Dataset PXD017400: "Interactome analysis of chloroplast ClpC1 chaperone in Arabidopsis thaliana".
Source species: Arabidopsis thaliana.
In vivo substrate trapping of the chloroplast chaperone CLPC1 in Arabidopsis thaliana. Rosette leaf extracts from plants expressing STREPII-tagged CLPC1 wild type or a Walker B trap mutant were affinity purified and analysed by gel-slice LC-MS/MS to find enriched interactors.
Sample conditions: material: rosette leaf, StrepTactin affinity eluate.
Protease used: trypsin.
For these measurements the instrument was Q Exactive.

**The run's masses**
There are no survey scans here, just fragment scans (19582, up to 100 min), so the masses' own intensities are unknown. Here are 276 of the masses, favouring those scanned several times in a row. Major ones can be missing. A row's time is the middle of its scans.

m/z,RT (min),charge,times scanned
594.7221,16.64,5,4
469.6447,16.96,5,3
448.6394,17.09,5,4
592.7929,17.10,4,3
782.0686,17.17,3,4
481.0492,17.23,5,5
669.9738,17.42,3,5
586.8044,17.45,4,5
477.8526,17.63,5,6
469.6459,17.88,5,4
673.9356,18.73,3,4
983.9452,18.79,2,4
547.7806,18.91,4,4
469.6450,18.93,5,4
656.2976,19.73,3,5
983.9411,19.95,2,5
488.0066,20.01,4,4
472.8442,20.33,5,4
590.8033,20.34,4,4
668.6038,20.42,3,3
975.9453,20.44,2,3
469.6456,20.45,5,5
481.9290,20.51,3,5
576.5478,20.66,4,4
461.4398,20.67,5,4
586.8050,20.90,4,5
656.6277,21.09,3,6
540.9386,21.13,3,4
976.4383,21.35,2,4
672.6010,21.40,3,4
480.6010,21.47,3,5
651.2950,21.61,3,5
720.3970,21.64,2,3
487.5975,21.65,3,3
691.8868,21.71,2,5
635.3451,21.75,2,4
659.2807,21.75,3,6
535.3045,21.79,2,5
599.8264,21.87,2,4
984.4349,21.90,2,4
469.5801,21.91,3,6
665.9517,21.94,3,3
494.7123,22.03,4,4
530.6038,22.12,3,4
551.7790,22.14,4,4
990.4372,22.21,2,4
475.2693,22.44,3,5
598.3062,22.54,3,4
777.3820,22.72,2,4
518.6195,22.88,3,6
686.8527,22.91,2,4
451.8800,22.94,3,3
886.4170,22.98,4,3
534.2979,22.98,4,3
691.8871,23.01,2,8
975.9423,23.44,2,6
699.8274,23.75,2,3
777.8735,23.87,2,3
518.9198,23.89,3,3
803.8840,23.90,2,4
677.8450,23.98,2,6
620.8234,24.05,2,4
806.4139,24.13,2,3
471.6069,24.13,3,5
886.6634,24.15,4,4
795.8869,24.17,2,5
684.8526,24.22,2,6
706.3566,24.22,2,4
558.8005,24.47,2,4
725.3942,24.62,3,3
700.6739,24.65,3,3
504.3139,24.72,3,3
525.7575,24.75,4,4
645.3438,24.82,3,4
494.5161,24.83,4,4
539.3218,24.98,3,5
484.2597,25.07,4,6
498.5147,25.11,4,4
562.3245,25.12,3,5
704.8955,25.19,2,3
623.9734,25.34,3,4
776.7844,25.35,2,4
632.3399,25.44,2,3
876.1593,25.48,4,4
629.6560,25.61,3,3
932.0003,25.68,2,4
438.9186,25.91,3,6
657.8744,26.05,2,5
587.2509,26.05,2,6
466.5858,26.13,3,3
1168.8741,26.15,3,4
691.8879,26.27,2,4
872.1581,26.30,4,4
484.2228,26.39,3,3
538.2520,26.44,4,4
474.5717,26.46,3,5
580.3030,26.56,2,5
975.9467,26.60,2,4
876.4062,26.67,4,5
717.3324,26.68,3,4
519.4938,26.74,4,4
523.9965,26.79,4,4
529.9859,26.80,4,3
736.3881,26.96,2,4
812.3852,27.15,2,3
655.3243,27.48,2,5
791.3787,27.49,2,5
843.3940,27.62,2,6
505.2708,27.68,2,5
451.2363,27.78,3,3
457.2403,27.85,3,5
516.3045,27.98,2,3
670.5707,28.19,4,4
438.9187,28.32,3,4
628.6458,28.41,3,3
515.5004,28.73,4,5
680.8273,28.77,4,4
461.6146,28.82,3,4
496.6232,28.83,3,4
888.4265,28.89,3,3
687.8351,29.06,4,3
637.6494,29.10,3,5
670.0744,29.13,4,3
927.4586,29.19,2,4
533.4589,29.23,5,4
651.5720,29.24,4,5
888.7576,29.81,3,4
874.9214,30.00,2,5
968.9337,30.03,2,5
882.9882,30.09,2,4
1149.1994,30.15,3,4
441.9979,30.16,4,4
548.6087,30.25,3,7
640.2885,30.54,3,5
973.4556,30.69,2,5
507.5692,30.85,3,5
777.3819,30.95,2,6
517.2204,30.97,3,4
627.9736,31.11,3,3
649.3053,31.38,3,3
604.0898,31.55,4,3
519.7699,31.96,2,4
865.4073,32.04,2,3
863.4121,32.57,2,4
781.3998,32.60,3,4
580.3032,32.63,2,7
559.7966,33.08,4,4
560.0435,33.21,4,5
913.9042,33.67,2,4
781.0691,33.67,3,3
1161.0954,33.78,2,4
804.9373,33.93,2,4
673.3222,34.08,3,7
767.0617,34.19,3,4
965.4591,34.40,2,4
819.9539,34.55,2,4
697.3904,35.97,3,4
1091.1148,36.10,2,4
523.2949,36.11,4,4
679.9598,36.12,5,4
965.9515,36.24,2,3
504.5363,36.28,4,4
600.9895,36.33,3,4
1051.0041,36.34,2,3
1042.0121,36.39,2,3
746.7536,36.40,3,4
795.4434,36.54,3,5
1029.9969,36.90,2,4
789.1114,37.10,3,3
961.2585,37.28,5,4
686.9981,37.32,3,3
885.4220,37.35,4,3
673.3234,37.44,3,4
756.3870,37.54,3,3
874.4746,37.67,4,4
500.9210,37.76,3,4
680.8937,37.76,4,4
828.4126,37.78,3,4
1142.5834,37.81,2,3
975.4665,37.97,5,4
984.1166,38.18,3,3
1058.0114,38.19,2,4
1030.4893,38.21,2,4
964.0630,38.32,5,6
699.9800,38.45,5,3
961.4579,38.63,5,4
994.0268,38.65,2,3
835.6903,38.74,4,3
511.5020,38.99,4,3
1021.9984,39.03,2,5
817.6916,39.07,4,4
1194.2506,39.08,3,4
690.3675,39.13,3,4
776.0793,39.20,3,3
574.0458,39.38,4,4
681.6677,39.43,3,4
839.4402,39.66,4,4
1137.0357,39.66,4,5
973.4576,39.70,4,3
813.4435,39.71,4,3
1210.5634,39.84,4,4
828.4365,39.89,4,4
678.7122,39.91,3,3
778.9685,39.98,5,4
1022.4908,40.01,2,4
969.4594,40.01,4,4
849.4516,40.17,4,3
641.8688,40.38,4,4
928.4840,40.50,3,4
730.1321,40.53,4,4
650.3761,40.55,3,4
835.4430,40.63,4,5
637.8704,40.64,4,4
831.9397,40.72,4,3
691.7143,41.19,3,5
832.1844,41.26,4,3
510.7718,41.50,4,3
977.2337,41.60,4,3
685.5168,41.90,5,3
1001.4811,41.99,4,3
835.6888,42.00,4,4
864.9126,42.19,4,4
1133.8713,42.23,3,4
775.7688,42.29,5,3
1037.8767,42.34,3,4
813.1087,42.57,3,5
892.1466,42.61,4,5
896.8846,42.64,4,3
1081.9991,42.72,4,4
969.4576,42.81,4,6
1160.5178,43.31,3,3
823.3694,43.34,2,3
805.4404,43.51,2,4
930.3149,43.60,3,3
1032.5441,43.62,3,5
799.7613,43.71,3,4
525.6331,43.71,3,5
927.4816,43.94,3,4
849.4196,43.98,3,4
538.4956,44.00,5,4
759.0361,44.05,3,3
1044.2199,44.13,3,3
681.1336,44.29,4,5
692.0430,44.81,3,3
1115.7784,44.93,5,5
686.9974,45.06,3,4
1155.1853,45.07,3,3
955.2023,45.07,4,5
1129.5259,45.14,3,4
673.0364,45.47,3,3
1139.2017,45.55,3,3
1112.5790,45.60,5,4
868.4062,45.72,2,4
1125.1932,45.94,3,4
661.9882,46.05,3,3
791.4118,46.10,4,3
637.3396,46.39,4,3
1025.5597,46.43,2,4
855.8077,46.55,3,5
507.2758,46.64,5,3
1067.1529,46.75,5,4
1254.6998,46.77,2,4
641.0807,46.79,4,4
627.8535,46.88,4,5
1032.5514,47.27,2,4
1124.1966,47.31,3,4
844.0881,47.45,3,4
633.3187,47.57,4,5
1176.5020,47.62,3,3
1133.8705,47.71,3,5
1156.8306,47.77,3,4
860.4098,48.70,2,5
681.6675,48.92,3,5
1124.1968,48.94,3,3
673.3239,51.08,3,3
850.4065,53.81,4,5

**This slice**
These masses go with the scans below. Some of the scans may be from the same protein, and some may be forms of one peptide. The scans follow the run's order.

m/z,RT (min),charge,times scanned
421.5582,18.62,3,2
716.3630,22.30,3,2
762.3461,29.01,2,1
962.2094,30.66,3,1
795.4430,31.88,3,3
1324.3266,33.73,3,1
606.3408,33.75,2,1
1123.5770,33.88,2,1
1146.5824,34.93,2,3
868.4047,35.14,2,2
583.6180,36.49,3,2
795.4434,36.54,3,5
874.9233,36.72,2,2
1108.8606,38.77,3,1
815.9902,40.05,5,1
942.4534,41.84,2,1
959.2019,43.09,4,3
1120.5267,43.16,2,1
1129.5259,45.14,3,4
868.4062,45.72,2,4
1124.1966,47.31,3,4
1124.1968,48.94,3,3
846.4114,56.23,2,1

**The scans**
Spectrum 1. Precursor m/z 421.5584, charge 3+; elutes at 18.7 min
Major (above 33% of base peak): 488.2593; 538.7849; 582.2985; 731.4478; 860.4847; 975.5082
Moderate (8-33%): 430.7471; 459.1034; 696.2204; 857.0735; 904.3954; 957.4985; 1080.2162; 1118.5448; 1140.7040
Possible identities:
- VSTDESDRLLK | 0.99
Protein: Chaperone protein ClpC1, chloroplastic (CLPC1, Q9FI56)
Assigned peaks: 731.4478 y6, 860.4847 y7, 430.7471 y7++, 975.5082 y8, 488.2593 y8++, 538.7849 y9++, 582.2985 y10++, 957.4985 y8-H2O

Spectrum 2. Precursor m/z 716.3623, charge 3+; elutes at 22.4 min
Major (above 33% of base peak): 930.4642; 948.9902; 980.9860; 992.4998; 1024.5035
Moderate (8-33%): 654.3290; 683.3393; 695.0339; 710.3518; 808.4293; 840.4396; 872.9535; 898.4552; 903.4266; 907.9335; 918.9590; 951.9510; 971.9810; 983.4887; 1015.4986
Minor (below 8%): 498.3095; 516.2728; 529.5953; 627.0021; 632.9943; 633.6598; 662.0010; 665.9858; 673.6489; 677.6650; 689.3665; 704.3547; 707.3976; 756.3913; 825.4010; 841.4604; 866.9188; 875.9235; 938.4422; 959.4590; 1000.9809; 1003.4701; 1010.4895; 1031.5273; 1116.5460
Relative to scan 1, the neutral mass is about 884.41 Da heavier. Moved by the same mass, divided by the ion's charge: scan 1's y7++ to 872.9535 (y14++ here), y8++ to 930.4642 (y15++ here), y9++ to 980.9860 (y16++ here), y10++ to 1024.5035 (y17++ here).
Possible identities:
- VSTDESDRLLKM[Oxidation]EETLHK | 0.99
Protein: Chaperone protein ClpC1, chloroplastic (CLPC1, Q9FI56)
Assigned peaks: 498.3095 y4, 756.3913 y6, 903.4266 y7, 1031.5273 y8, 516.2728 y8++, 707.3976 y11++, 808.4293 y13++, 872.9535 y14++, 930.4642 y15++, 980.9860 y16++, 654.3290 y16+++, 1024.5035 y17++, 683.3393 y17+++, 1003.4701 b9, 1116.5460 b10, 825.4010 b14++, 875.9235 b15++, 1000.9809 b17++, 948.9902 y16-CH4SO++, 971.9810 y16-H2O++, 992.4998 y17-CH4SO++, 1015.4986 y17-H2O++, 866.9188 b15-H2O++, 695.0339 precursor-CH4SO+++, 710.3518 precursor-H2O+++

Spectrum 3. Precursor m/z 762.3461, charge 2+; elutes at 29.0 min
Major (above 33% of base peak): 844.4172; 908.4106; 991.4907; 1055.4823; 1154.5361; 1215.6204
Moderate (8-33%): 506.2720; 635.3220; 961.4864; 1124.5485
Possible identities:
- AAYYFGSEEAM[Oxidation]IR | 0.90
Protein: Chaperone protein ClpC1, chloroplastic (CLPC1, Q9FI56) (or a close relative)
Assigned peaks: 506.2720 y4, 635.3220 y5, 908.4106 y8, 1055.4823 y9, 844.4172 y8-CH4SO, 991.4907 y9-CH4SO

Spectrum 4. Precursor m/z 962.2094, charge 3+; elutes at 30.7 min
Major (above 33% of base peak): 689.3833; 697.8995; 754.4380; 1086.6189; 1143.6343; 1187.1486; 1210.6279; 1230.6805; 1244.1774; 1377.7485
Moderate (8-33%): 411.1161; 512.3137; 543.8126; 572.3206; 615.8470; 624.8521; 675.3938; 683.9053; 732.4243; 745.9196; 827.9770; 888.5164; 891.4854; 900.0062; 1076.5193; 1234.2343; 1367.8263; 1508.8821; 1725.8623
Possible identities:
- VGLKNPNRPIASFIFSGPTGVGKSELAK | 0.90
Protein: Chaperone protein ClpC1, chloroplastic (CLPC1, Q9FI56) (or a close relative)
Assigned peaks: 675.3938 y6, 732.4243 y7, 888.5164 y9, 1086.6189 y11, 543.8126 y11++, 1143.6343 y12, 572.3206 y12++, 1230.6805 y13, 615.8470 y13++, 1377.7485 y14, 689.3833 y14++, 745.9196 y15++, 1187.1486 y23++, 1244.1774 y24++, 512.3137 b5, 697.8995 b13++, 754.4380 b14++, 827.9770 b15++, 900.0062 b17++, 891.4854 b17-NH3++

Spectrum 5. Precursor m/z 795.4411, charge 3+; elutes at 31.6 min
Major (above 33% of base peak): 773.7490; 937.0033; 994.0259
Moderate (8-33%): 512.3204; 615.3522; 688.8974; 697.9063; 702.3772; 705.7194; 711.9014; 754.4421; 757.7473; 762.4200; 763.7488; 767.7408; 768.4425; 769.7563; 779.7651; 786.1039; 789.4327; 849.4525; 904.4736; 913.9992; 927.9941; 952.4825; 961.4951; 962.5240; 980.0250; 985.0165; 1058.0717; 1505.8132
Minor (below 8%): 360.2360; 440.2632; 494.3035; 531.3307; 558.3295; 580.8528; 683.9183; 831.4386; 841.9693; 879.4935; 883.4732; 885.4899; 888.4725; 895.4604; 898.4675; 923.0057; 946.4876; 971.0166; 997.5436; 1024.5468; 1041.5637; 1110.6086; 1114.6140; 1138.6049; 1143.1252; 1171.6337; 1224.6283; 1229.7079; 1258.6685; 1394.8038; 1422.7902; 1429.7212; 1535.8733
Against scan 4, this peptide measures about 500.30 Da lighter. Recurring here: scan 4's b5. Shifted by that mass, divided by the ion's charge: that scan's y23++ to 937.0033 (y18++ here), y24++ to 994.0259 (y19++ here).
Possible identities:
- VGLKNPNRPIAS[Formyl]FIFSGPTGVGK | 0.80
Protein: Chaperone protein ClpC1, chloroplastic (CLPC1, Q9FI56) (or a close relative), if the peptide is right
Assigned peaks: 558.3295 y6, 615.3522 y7, 702.3772 y8, 849.4525 y9, 962.5240 y10, 1224.6283 y12, 1505.8132 y15, 888.4725 y17++, 937.0033 y18++, 994.0259 y19++, 1058.0717 y20++, 705.7194 y20+++, 1114.6140 y21++, 1143.1252 y22++, 762.4200 y22+++, 512.3204 b5, 440.2632 b8++, 580.8528 b11++, 1422.7902 b13, 711.9014 b13++, 1535.8733 b14, 768.4425 b14++, 841.9693 b15++, 885.4899 b16++, 913.9992 b17++, 1041.5637 b20++, 927.9941 y18-H2O++, 985.0165 y19-H2O++, 494.3035 b5-H2O, 1110.6086 b22-H2O++, 789.4327 precursor-H2O+++

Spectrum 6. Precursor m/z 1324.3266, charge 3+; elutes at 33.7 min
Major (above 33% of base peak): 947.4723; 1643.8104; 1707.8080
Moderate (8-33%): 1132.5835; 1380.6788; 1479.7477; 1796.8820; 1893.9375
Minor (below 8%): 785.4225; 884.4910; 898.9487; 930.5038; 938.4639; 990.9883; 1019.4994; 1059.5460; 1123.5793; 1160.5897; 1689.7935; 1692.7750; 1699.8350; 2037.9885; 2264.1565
Possible identities:
- LDMSEFM[Oxidation]ERHTVSKLIGSPPGYVGYTEGGQLTEAVR | 0.45
- LDM[Oxidation]SEFMERHTVSKLIGSPPGYVGYTEGGQLTEAVR | 0.40
Too few site-determining ions to place the modification firmly.
Protein: Chaperone protein ClpC1, chloroplastic (CLPC1, Q9FI56) (or a close relative)
Assigned peaks (best match): 930.5038 y9, 1059.5460 y10, 1160.5897 y11, 1380.6788 y13, 1479.7477 y14, 1699.8350 y16, 1796.8820 y17, 898.9487 y17++, 1893.9375 y18, 947.4723 y18++, 990.9883 y19++, 2037.9885 y20, 1019.4994 y20++, 2264.1565 y22, 1132.5835 y22++, 938.4639 y18-H2O++, 1123.5793 y22-H2O++

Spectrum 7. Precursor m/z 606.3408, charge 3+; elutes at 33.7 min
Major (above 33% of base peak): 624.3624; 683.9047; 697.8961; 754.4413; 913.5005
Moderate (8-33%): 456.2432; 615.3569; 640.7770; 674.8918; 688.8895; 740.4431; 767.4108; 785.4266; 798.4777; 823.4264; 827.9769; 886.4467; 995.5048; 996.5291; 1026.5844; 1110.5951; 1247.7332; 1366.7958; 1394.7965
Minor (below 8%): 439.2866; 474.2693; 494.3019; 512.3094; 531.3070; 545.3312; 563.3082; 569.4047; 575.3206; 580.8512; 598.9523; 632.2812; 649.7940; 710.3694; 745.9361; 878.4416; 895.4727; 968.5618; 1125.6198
Against scan 4, this peptide measures about 1067.61 Da lighter. Recurring here: scan 4's b5, b13++, b14++ and b15++. Moved by the same mass, divided by the ion's charge: that scan's y24++ to 710.3694 (y13++ here).
Possible identities:
- VGLKNPNRPIASFIFSG | 0.99
Protein: Chaperone protein ClpC1, chloroplastic (CLPC1, Q9FI56) (or a close relative)
Assigned peaks: 710.3694 y13++, 512.3094 b5, 545.3312 b10++, 580.8512 b11++, 1247.7332 b12, 624.3624 b12++, 1394.7965 b13, 697.8961 b13++, 754.4413 b14++, 827.9769 b15++, 823.4264 y8-H2O, 494.3019 b5-H2O, 615.3569 b12-H2O++, 688.8895 b13-H2O++, 745.9361 b14-NH3++, 1366.7958 a13

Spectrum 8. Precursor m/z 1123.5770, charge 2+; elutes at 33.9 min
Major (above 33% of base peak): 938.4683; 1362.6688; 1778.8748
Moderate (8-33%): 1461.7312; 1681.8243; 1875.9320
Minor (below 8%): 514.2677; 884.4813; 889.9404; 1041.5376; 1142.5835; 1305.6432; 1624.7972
Possible identities:
- LIGSPPGYVGYTE[Dehydrated]GGQLTEAVR | 0.10
- LIGSPPGYVGYTEGGQLTE[Dehydrated]AVR | 0.10
- LIGSPPGYVGYTEGGQLT[Dehydrated]EAVR | 0.10
Too few site-determining ions to place the modification firmly.
Protein: Chaperone protein ClpC1, chloroplastic (CLPC1, Q9FI56) (or a close relative), if the peptide is right
Assigned peaks (best match): 1041.5376 y10, 1142.5835 y11, 1305.6432 y12, 1362.6688 y13, 1461.7312 y14, 1624.7972 y15, 1681.8243 y16, 1778.8748 y17, 889.9404 y17++, 1875.9320 y18, 938.4683 y18++, 884.4813 b9, 514.2677 int(PPGYV)

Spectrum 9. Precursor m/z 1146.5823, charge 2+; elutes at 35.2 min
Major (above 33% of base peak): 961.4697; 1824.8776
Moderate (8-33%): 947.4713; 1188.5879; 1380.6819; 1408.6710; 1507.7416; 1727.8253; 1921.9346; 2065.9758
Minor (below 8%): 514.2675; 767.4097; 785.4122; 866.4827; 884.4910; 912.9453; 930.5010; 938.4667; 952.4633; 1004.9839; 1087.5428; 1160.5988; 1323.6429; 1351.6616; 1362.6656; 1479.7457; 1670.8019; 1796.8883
Possible identities: unknown

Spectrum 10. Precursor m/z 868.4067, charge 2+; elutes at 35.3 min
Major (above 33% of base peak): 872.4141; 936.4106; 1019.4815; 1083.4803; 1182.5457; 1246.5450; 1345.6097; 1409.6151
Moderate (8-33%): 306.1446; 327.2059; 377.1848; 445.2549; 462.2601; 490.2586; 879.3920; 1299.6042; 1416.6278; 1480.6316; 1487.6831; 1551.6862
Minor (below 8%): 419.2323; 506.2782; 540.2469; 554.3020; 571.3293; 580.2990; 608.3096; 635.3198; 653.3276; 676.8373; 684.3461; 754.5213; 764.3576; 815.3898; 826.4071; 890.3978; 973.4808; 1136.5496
Possible identities:
- ALAAYYFGS[Formyl]EEAM[Oxidation]IR | 0.90
Protein: Chaperone protein ClpC1, chloroplastic (CLPC1, Q9FI56) (or a close relative)
Assigned peaks: 506.2782 y4, 635.3198 y5, 764.3576 y6, 879.3920 y7, 936.4106 y8, 1083.4803 y9, 1246.5450 y10, 1409.6151 y11, 1480.6316 y12, 1551.6862 y13, 327.2059 b4, 490.2586 b5, 653.3276 b6, 815.3898 y7-CH4SO, 872.4141 y8-CH4SO, 1019.4815 y9-CH4SO, 1182.5457 y10-CH4SO, 1345.6097 y11-CH4SO, 1487.6831 y13-CH4SO, 306.1446 int(AAY), 419.2323 int(LAAY)

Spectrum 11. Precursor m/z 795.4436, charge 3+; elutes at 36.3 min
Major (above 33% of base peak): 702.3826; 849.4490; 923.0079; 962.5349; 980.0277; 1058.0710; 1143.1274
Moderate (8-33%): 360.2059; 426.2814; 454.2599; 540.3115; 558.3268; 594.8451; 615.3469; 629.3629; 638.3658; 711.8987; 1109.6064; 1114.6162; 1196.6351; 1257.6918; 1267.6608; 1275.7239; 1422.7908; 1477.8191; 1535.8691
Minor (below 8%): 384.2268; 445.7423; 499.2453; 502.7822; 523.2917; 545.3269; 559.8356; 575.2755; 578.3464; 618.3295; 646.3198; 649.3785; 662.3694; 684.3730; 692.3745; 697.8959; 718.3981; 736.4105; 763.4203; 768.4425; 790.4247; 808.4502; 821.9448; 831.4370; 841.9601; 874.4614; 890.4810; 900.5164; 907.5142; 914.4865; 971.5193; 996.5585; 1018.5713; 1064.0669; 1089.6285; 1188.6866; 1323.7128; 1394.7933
Possible identities:
- VGLK[Formyl]NPNRPIASFIFSGPTGVGK | 0.90
Protein: Chaperone protein ClpC1, chloroplastic (CLPC1, Q9FI56) (or a close relative)
Assigned peaks: 558.3268 y6, 615.3469 y7, 702.3826 y8, 849.4490 y9, 962.5349 y10, 1109.6064 y11, 1196.6351 y12, 1267.6608 y13, 1477.8191 y15, 923.0079 y18++, 980.0277 y19++, 1058.0710 y20++, 1114.6162 y21++, 1143.1274 y22++, 540.3115 b5, 907.5142 b8, 454.2599 b8++, 502.7822 b9++, 1188.6866 b11, 594.8451 b11++, 1275.7239 b12, 638.3658 b12++, 1422.7908 b13, 711.8987 b13++, 1535.8691 b14, 768.4425 b14++, 684.3730 y8-H2O, 831.4370 y9-H2O, 808.4502 y16-H2O++, 914.4865 y18-NH3++, 971.5193 y19-NH3++, 523.2917 b5-NH3, 890.4810 b8-NH3, 445.7423 b8-NH3++, 629.3629 b12-H2O++, 1394.7933 a13, 384.2268 int(LK[Formyl]N), 578.3464 int(PNRPI), 649.3785 int(PNRPIA)

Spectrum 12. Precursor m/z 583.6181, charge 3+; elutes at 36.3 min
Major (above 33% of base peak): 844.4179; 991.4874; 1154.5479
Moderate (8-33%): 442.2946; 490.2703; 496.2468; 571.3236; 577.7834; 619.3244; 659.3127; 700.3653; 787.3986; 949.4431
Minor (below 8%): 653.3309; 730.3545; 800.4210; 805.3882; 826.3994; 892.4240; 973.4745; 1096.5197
Possible identities:
- ALAAYYFGSE[Carbamidomethyl]EAMIR | 0.35
Protein: Chaperone protein ClpC1, chloroplastic (CLPC1, Q9FI56) (or a close relative), if the peptide is right
Assigned peaks: 619.3244 y5, 805.3882 y6, 892.4240 y7, 949.4431 y8, 1096.5197 y9, 490.2703 b5, 653.3309 b6

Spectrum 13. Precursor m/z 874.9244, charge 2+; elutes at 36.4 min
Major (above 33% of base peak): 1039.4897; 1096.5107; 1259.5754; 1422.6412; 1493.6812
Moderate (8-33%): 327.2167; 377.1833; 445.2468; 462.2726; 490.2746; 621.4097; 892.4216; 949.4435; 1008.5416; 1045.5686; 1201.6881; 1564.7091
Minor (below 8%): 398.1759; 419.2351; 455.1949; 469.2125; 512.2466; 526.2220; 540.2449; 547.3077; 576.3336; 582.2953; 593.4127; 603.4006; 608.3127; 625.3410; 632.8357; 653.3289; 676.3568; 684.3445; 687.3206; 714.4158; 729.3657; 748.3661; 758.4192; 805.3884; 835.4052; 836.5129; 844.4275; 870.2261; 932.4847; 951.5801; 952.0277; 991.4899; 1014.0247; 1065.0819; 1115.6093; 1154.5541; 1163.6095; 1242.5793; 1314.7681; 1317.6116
Compared with scan 10, the neutral mass is about 13.04 Da heavier. The peaks in common include scan 10's b6. Shifted by that mass: scan 10's y7 to 892.4216, y8 to 949.4435, y9 to 1096.5107, y10 to 1259.5754, y11 to 1422.6412.
Possible identities:
- ALAAYYFGSEEAM[Carbamidomethyl]IR | 0.60
- ALAAYYFGSEE[Carbamidomethyl]AMIR | 0.10
Too few site-determining ions to place the modification firmly.
Protein: Chaperone protein ClpC1, chloroplastic (CLPC1, Q9FI56) (or a close relative), if the peptide is right
Assigned peaks (best match): 547.3077 y4, 805.3884 y6, 892.4216 y7, 949.4435 y8, 1096.5107 y9, 1259.5754 y10, 1422.6412 y11, 1493.6812 y12, 1564.7091 y13, 490.2746 b5, 653.3289 b6, 540.2449 y9-NH3++, 462.2726 a5, 455.1949 int(YFGS), 469.2125 int(AAYY)

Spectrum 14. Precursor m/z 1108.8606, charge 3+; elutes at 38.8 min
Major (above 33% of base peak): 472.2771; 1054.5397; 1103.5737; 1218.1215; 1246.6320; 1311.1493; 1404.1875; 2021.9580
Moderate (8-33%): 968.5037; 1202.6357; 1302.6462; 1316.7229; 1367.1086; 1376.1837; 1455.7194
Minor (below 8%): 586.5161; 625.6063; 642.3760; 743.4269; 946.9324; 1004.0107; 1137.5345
Possible identities:
- AESETGEEGPMVTESD[Dehydrated]IQHIVSSWTGIPVEK | 0.20
- AESETGEEGPMVTE[Dehydrated]SDIQHIVSSWTGIPVEK | 0.10
- AESETGEEGPMVTES[Dehydrated]DIQHIVSSWTGIPVEK | 0.05
Too few site-determining ions to place the modification firmly.
Protein: Chaperone protein ClpC1, chloroplastic (CLPC1, Q9FI56), if the peptide is right
Assigned peaks (best match): 472.2771 y4, 642.3760 y6, 743.4269 y7, 1103.5737 y10, 1202.6357 y11, 1004.0107 y18++, 1054.5397 y19++, 1218.1215 y22++, 1246.6320 y23++, 1311.1493 y24++, 1404.1875 y26++, 1302.6462 y24-NH3++

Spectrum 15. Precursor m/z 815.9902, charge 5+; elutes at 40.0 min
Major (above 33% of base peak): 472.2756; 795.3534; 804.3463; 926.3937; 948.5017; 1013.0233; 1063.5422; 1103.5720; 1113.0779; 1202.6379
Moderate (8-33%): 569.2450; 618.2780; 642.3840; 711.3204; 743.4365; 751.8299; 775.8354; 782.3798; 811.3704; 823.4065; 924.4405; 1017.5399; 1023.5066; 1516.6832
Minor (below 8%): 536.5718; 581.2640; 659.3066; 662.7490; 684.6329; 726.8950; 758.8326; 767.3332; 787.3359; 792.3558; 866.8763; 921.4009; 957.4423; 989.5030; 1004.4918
Possible identities: not identified

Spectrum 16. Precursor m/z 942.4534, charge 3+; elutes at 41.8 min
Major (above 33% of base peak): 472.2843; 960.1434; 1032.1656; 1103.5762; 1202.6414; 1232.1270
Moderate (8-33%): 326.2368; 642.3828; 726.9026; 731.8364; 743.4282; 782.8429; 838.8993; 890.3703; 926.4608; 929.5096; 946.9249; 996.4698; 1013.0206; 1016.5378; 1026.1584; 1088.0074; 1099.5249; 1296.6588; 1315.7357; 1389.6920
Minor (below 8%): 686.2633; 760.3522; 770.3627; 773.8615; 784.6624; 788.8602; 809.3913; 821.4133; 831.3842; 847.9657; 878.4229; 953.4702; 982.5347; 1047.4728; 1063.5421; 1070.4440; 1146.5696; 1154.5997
Possible identities:
- GEEGPMVTESDIQHIVSSWTGIPVEK | 0.90
Protein: Chaperone protein ClpC1, chloroplastic (CLPC1, Q9FI56)
Assigned peaks: 642.3828 y6, 743.4282 y7, 929.5096 y8, 1016.5378 y9, 1103.5762 y10, 1202.6414 y11, 1315.7357 y12, 726.9026 y13++, 1013.0206 y18++, 1063.5421 y19++

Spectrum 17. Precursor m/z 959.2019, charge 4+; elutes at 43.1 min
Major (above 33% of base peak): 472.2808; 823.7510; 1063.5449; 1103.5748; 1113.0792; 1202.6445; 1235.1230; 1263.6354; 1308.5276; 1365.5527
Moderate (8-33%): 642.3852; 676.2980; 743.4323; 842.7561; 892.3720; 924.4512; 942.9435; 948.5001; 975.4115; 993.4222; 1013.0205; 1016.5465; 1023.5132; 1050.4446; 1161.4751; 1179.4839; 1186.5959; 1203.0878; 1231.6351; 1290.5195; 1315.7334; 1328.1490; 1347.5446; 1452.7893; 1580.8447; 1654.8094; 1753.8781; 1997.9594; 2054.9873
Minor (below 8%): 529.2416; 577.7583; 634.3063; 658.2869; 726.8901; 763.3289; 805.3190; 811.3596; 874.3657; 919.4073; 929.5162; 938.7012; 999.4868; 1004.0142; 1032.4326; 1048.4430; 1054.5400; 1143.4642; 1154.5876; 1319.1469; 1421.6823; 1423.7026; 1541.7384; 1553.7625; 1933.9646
Relative to scan 16, this peptide measures about 1008.44 Da heavier. The peaks in common include that scan's y7, y8, y9, y10, y11, y12, y18++ and y19++.
Possible identities:
- EMSKAESETGEEGPM[Oxidation]VTESDIQHIVSSWTGIPVEK | 0.99
Protein: Chaperone protein ClpC1, chloroplastic (CLPC1, Q9FI56)
Assigned peaks: 472.2808 y4, 642.3852 y6, 743.4323 y7, 929.5162 y8, 1016.5465 y9, 1103.5748 y10, 1202.6445 y11, 1315.7334 y12, 1452.7893 y13, 1580.8447 y14, 948.5001 y17++, 1013.0205 y18++, 1063.5449 y19++, 1113.0792 y20++, 1186.5959 y21++, 1235.1230 y22++, 823.7510 y22+++, 1263.6354 y23++, 842.7561 y23+++, 1328.1490 y24++, 676.2980 b6, 763.3289 b7, 892.3720 b8, 993.4222 b9, 1050.4446 b10, 1179.4839 b11, 1308.5276 b12, 1365.5527 b13, 805.3190 b15++, 1004.0142 y18-H2O++, 1054.5400 y19-H2O++, 1231.6351 y23-CH4SO++, 1319.1469 y24-H2O++, 529.2416 b5-H2O, 658.2869 b6-H2O, 874.3657 b8-H2O, 975.4115 b9-H2O, 1032.4326 b10-H2O, 1161.4751 b11-H2O, 1290.5195 b12-H2O, 1347.5446 b13-H2O

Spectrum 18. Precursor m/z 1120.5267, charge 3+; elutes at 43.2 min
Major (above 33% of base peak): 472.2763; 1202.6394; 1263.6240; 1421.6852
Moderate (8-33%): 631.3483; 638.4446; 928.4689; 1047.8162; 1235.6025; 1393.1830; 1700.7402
Possible identities:
- AESETGEEGPM[Oxidation]VTESDIQHIVSSWTGIPVEK at M+1 | 0.30
- AESETGEEGPM[Oxidation]VTESDIQ[Deamidated]HIVSSWTGIPVEK | 0.25
Either deamidation, or the instrument picked a heavier isotope.
Protein: Chaperone protein ClpC1, chloroplastic (CLPC1, Q9FI56), if the peptide is right
Assigned peaks (best match): 472.2763 y4, 1202.6394 y11, 1263.6240 y23++

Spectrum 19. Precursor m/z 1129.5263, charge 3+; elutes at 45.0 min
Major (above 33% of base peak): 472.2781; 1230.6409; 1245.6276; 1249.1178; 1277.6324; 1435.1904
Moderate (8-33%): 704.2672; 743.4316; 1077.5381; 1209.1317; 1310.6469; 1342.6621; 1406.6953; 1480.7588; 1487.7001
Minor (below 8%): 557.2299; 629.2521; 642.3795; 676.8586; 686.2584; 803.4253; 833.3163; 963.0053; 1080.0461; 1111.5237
Possible identities:
- AESETGEEGPM[Oxidation]VTESDIQHIVS[Formyl]SWTGIPVEK | 0.20
- AESETGEEGPM[Oxidation]VTESDIQHIVSS[Formyl]WTGIPVEK | 0.20
Too few site-determining ions to place the modification firmly.
Protein: Chaperone protein ClpC1, chloroplastic (CLPC1, Q9FI56), if the peptide is right
Assigned peaks (best match): 472.2781 y4, 642.3795 y6, 743.4316 y7, 1230.6409 y11, 1077.5381 y19++, 1249.1178 y22++, 1277.6324 y23++, 1435.1904 y26++, 704.2672 b7, 833.3163 b8, 1245.6276 y23-CH4SO++, 557.2299 b6-H2O, 686.2584 b7-H2O

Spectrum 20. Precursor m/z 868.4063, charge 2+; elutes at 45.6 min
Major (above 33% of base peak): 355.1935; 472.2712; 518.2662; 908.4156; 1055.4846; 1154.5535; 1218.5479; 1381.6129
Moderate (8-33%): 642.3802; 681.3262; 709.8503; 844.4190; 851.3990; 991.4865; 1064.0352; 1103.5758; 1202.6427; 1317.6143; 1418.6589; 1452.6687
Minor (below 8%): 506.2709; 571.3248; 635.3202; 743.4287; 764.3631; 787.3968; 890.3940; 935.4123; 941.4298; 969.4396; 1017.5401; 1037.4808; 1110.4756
Compared with scan 3, the neutral mass is about 212.12 Da heavier. Recurring here: scan 3's y5, y8 and y9.
Possible identities:
- [Formyl]-ALAAYYFGSEEAM[Oxidation]IR | 0.90
Protein: Chaperone protein ClpC1, chloroplastic (CLPC1, Q9FI56) (or a close relative)
Assigned peaks: 635.3202 y5, 764.3631 y6, 851.3990 y7, 908.4156 y8, 1055.4846 y9, 1218.5479 y10, 1381.6129 y11, 518.2662 b5, 681.3262 b6, 571.3248 y5-CH4SO, 787.3968 y7-CH4SO, 844.4190 y8-CH4SO, 991.4865 y9-CH4SO, 1037.4808 y9-H2O, 1154.5535 y10-CH4SO, 1317.6143 y11-CH4SO

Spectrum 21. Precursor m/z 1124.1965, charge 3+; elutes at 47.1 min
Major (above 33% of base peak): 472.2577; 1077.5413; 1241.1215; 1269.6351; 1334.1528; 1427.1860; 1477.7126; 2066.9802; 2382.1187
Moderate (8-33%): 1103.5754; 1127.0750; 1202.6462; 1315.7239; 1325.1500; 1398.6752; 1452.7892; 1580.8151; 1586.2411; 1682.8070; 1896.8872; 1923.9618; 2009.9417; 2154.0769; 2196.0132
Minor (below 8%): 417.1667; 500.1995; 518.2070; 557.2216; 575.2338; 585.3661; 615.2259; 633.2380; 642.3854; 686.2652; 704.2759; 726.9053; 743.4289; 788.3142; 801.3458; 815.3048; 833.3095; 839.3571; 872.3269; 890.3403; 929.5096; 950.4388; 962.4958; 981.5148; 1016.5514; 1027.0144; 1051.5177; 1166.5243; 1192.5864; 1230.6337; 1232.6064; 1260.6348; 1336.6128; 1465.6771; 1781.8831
Against scan 16, the neutral mass is about 545.23 Da heavier. Recurring here: scan 16's y6, y7, y8, y9, y10, y11, y12 and y13++.
Possible identities:
- AESETGEEGPMVTES[Formyl]DIQHIVSSWTGIPVEK | 0.85
Protein: Chaperone protein ClpC1, chloroplastic (CLPC1, Q9FI56)
Assigned peaks: 585.3661 y5, 642.3854 y6, 743.4289 y7, 929.5096 y8, 1016.5514 y9, 1103.5754 y10, 1202.6462 y11, 1315.7239 y12, 1452.7892 y13, 726.9053 y13++, 1923.9618 y17, 962.4958 y17++, 1027.0144 y18++, 2154.0769 y19, 1077.5413 y19++, 1127.0750 y20++, 1192.5864 y21++, 1241.1215 y22++, 1269.6351 y23++, 1334.1528 y24++, 1398.6752 y25++, 1427.1860 y26++, 1477.7126 y27++, 417.1667 b4, 518.2070 b5, 575.2338 b6, 704.2759 b7, 833.3095 b8, 890.3403 b9, 1232.6064 y22-NH3++, 1260.6348 y23-H2O++, 1325.1500 y24-H2O++, 500.1995 b5-H2O, 557.2216 b6-H2O, 686.2652 b7-H2O, 815.3048 b8-H2O, 872.3269 b9-H2O

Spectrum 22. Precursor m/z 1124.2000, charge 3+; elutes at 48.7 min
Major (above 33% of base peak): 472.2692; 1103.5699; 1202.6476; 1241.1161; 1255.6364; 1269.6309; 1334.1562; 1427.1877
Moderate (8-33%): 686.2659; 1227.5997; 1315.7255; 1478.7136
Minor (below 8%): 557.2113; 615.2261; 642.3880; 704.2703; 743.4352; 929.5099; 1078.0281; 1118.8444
Possible identities:
- AESETGEEGPMVTES[Formyl]DIQHIVSSWTGIPVEK | 0.20
- AESETGEEGPMVT[Formyl]ESDIQHIVSSWTGIPVEK | 0.20
Too few site-determining ions to place the modification firmly.
Protein: Chaperone protein ClpC1, chloroplastic (CLPC1, Q9FI56), if the peptide is right
Assigned peaks (best match): 472.2692 y4, 642.3880 y6, 743.4352 y7, 929.5099 y8, 1103.5699 y10, 1202.6476 y11, 1315.7255 y12, 1241.1161 y22++, 1269.6309 y23++, 1334.1562 y24++, 1427.1877 y26++, 704.2703 b7, 557.2113 b6-H2O, 686.2659 b7-H2O

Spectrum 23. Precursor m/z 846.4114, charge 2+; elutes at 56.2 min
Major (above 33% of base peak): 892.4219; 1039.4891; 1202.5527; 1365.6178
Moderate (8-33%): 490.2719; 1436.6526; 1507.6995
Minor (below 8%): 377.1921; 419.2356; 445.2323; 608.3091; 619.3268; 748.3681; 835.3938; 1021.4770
Relative to scan 10, this peptide measures about 43.99 Da lighter. Shifted by that mass: that scan's y7 to 835.3938, y8 to 892.4219, y9 to 1039.4891, y11 to 1365.6178, y12 to 1436.6526.
Possible identities:
- ALAAYYFGSEEAMIR | 0.99
Protein: Chaperone protein ClpC1, chloroplastic (CLPC1, Q9FI56) (or a close relative)
Assigned peaks: 619.3268 y5, 748.3681 y6, 835.3938 y7, 892.4219 y8, 1039.4891 y9, 1365.6178 y11, 1436.6526 y12, 1507.6995 y13, 490.2719 b5, 1202.5527 b11, 1021.4770 y9-H2O

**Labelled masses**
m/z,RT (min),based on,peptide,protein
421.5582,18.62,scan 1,VSTDESDRLLK,CLPC1
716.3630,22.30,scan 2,VSTDESDRLLKM[Oxidation]EETLHK,CLPC1
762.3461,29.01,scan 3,AAYYFGSEEAM[Oxidation]IR,CLPC1 (or a close relative)
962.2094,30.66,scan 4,VGLKNPNRPIASFIFSGPTGVGKSELAK,CLPC1 (or a close relative)
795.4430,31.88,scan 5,VGLKNPNRPIAS[Formyl]FIFSGPTGVGK (uncertain),"CLPC1 (or a close relative), if the peptide is right"
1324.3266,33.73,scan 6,LDMSEFM[Oxidation]ERHTVSKLIGSPPGYVGYTEGGQLTEAVR (site uncertain),CLPC1 (or a close relative)
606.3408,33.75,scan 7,VGLKNPNRPIASFIFSG,CLPC1 (or a close relative)
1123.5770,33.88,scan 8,LIGSPPGYVGYTE[Dehydrated]GGQLTEAVR (only a guess),"CLPC1 (or a close relative), if the peptide is right"
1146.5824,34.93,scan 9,not assigned,-
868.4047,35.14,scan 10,ALAAYYFGS[Formyl]EEAM[Oxidation]IR,CLPC1 (or a close relative)
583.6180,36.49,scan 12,ALAAYYFGSE[Carbamidomethyl]EAMIR (only a guess),"CLPC1 (or a close relative), if the peptide is right"
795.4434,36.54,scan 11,VGLK[Formyl]NPNRPIASFIFSGPTGVGK,CLPC1 (or a close relative)
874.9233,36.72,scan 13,ALAAYYFGSEEAM[Carbamidomethyl]IR (uncertain),"CLPC1 (or a close relative), if the peptide is right"
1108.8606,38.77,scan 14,AESETGEEGPMVTESD[Dehydrated]IQHIVSSWTGIPVEK (only a guess),"CLPC1, if the peptide is right"
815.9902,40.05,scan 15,not assigned,-
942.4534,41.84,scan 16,GEEGPMVTESDIQHIVSSWTGIPVEK,CLPC1
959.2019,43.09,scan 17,EMSKAESETGEEGPM[Oxidation]VTESDIQHIVSSWTGIPVEK,CLPC1
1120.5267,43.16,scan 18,AESETGEEGPM[Oxidation]VTESDIQHIVSSWTGIPVEK at M+1 (only a guess),"CLPC1, if the peptide is right"
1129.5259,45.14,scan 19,AESETGEEGPM[Oxidation]VTESDIQHIVS[Formyl]SWTGIPVEK (only a guess),"CLPC1, if the peptide is right"
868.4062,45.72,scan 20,[Formyl]-ALAAYYFGSEEAM[Oxidation]IR,CLPC1 (or a close relative)
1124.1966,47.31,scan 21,AESETGEEGPMVTES[Formyl]DIQHIVSSWTGIPVEK,CLPC1
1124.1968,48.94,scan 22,AESETGEEGPMVTES[Formyl]DIQHIVSSWTGIPVEK (only a guess),"CLPC1, if the peptide is right"
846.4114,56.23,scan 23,ALAAYYFGSEEAMIR,CLPC1 (or a close relative)

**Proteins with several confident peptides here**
- Scans 1, 2, 3, 4, 6, 7, 10, 11, 16, 17, 20, 21 and 23: 11 peptides of Chaperone protein ClpC1, chloroplastic (CLPC1, Q9FI56). These scans cover residues 556-608 and 629-707 of its 929 residues. 6 of the peptides could also come from a close relative. Scans 5, 8, 12, 13, 14, 18, 19 and 22 may belong here too.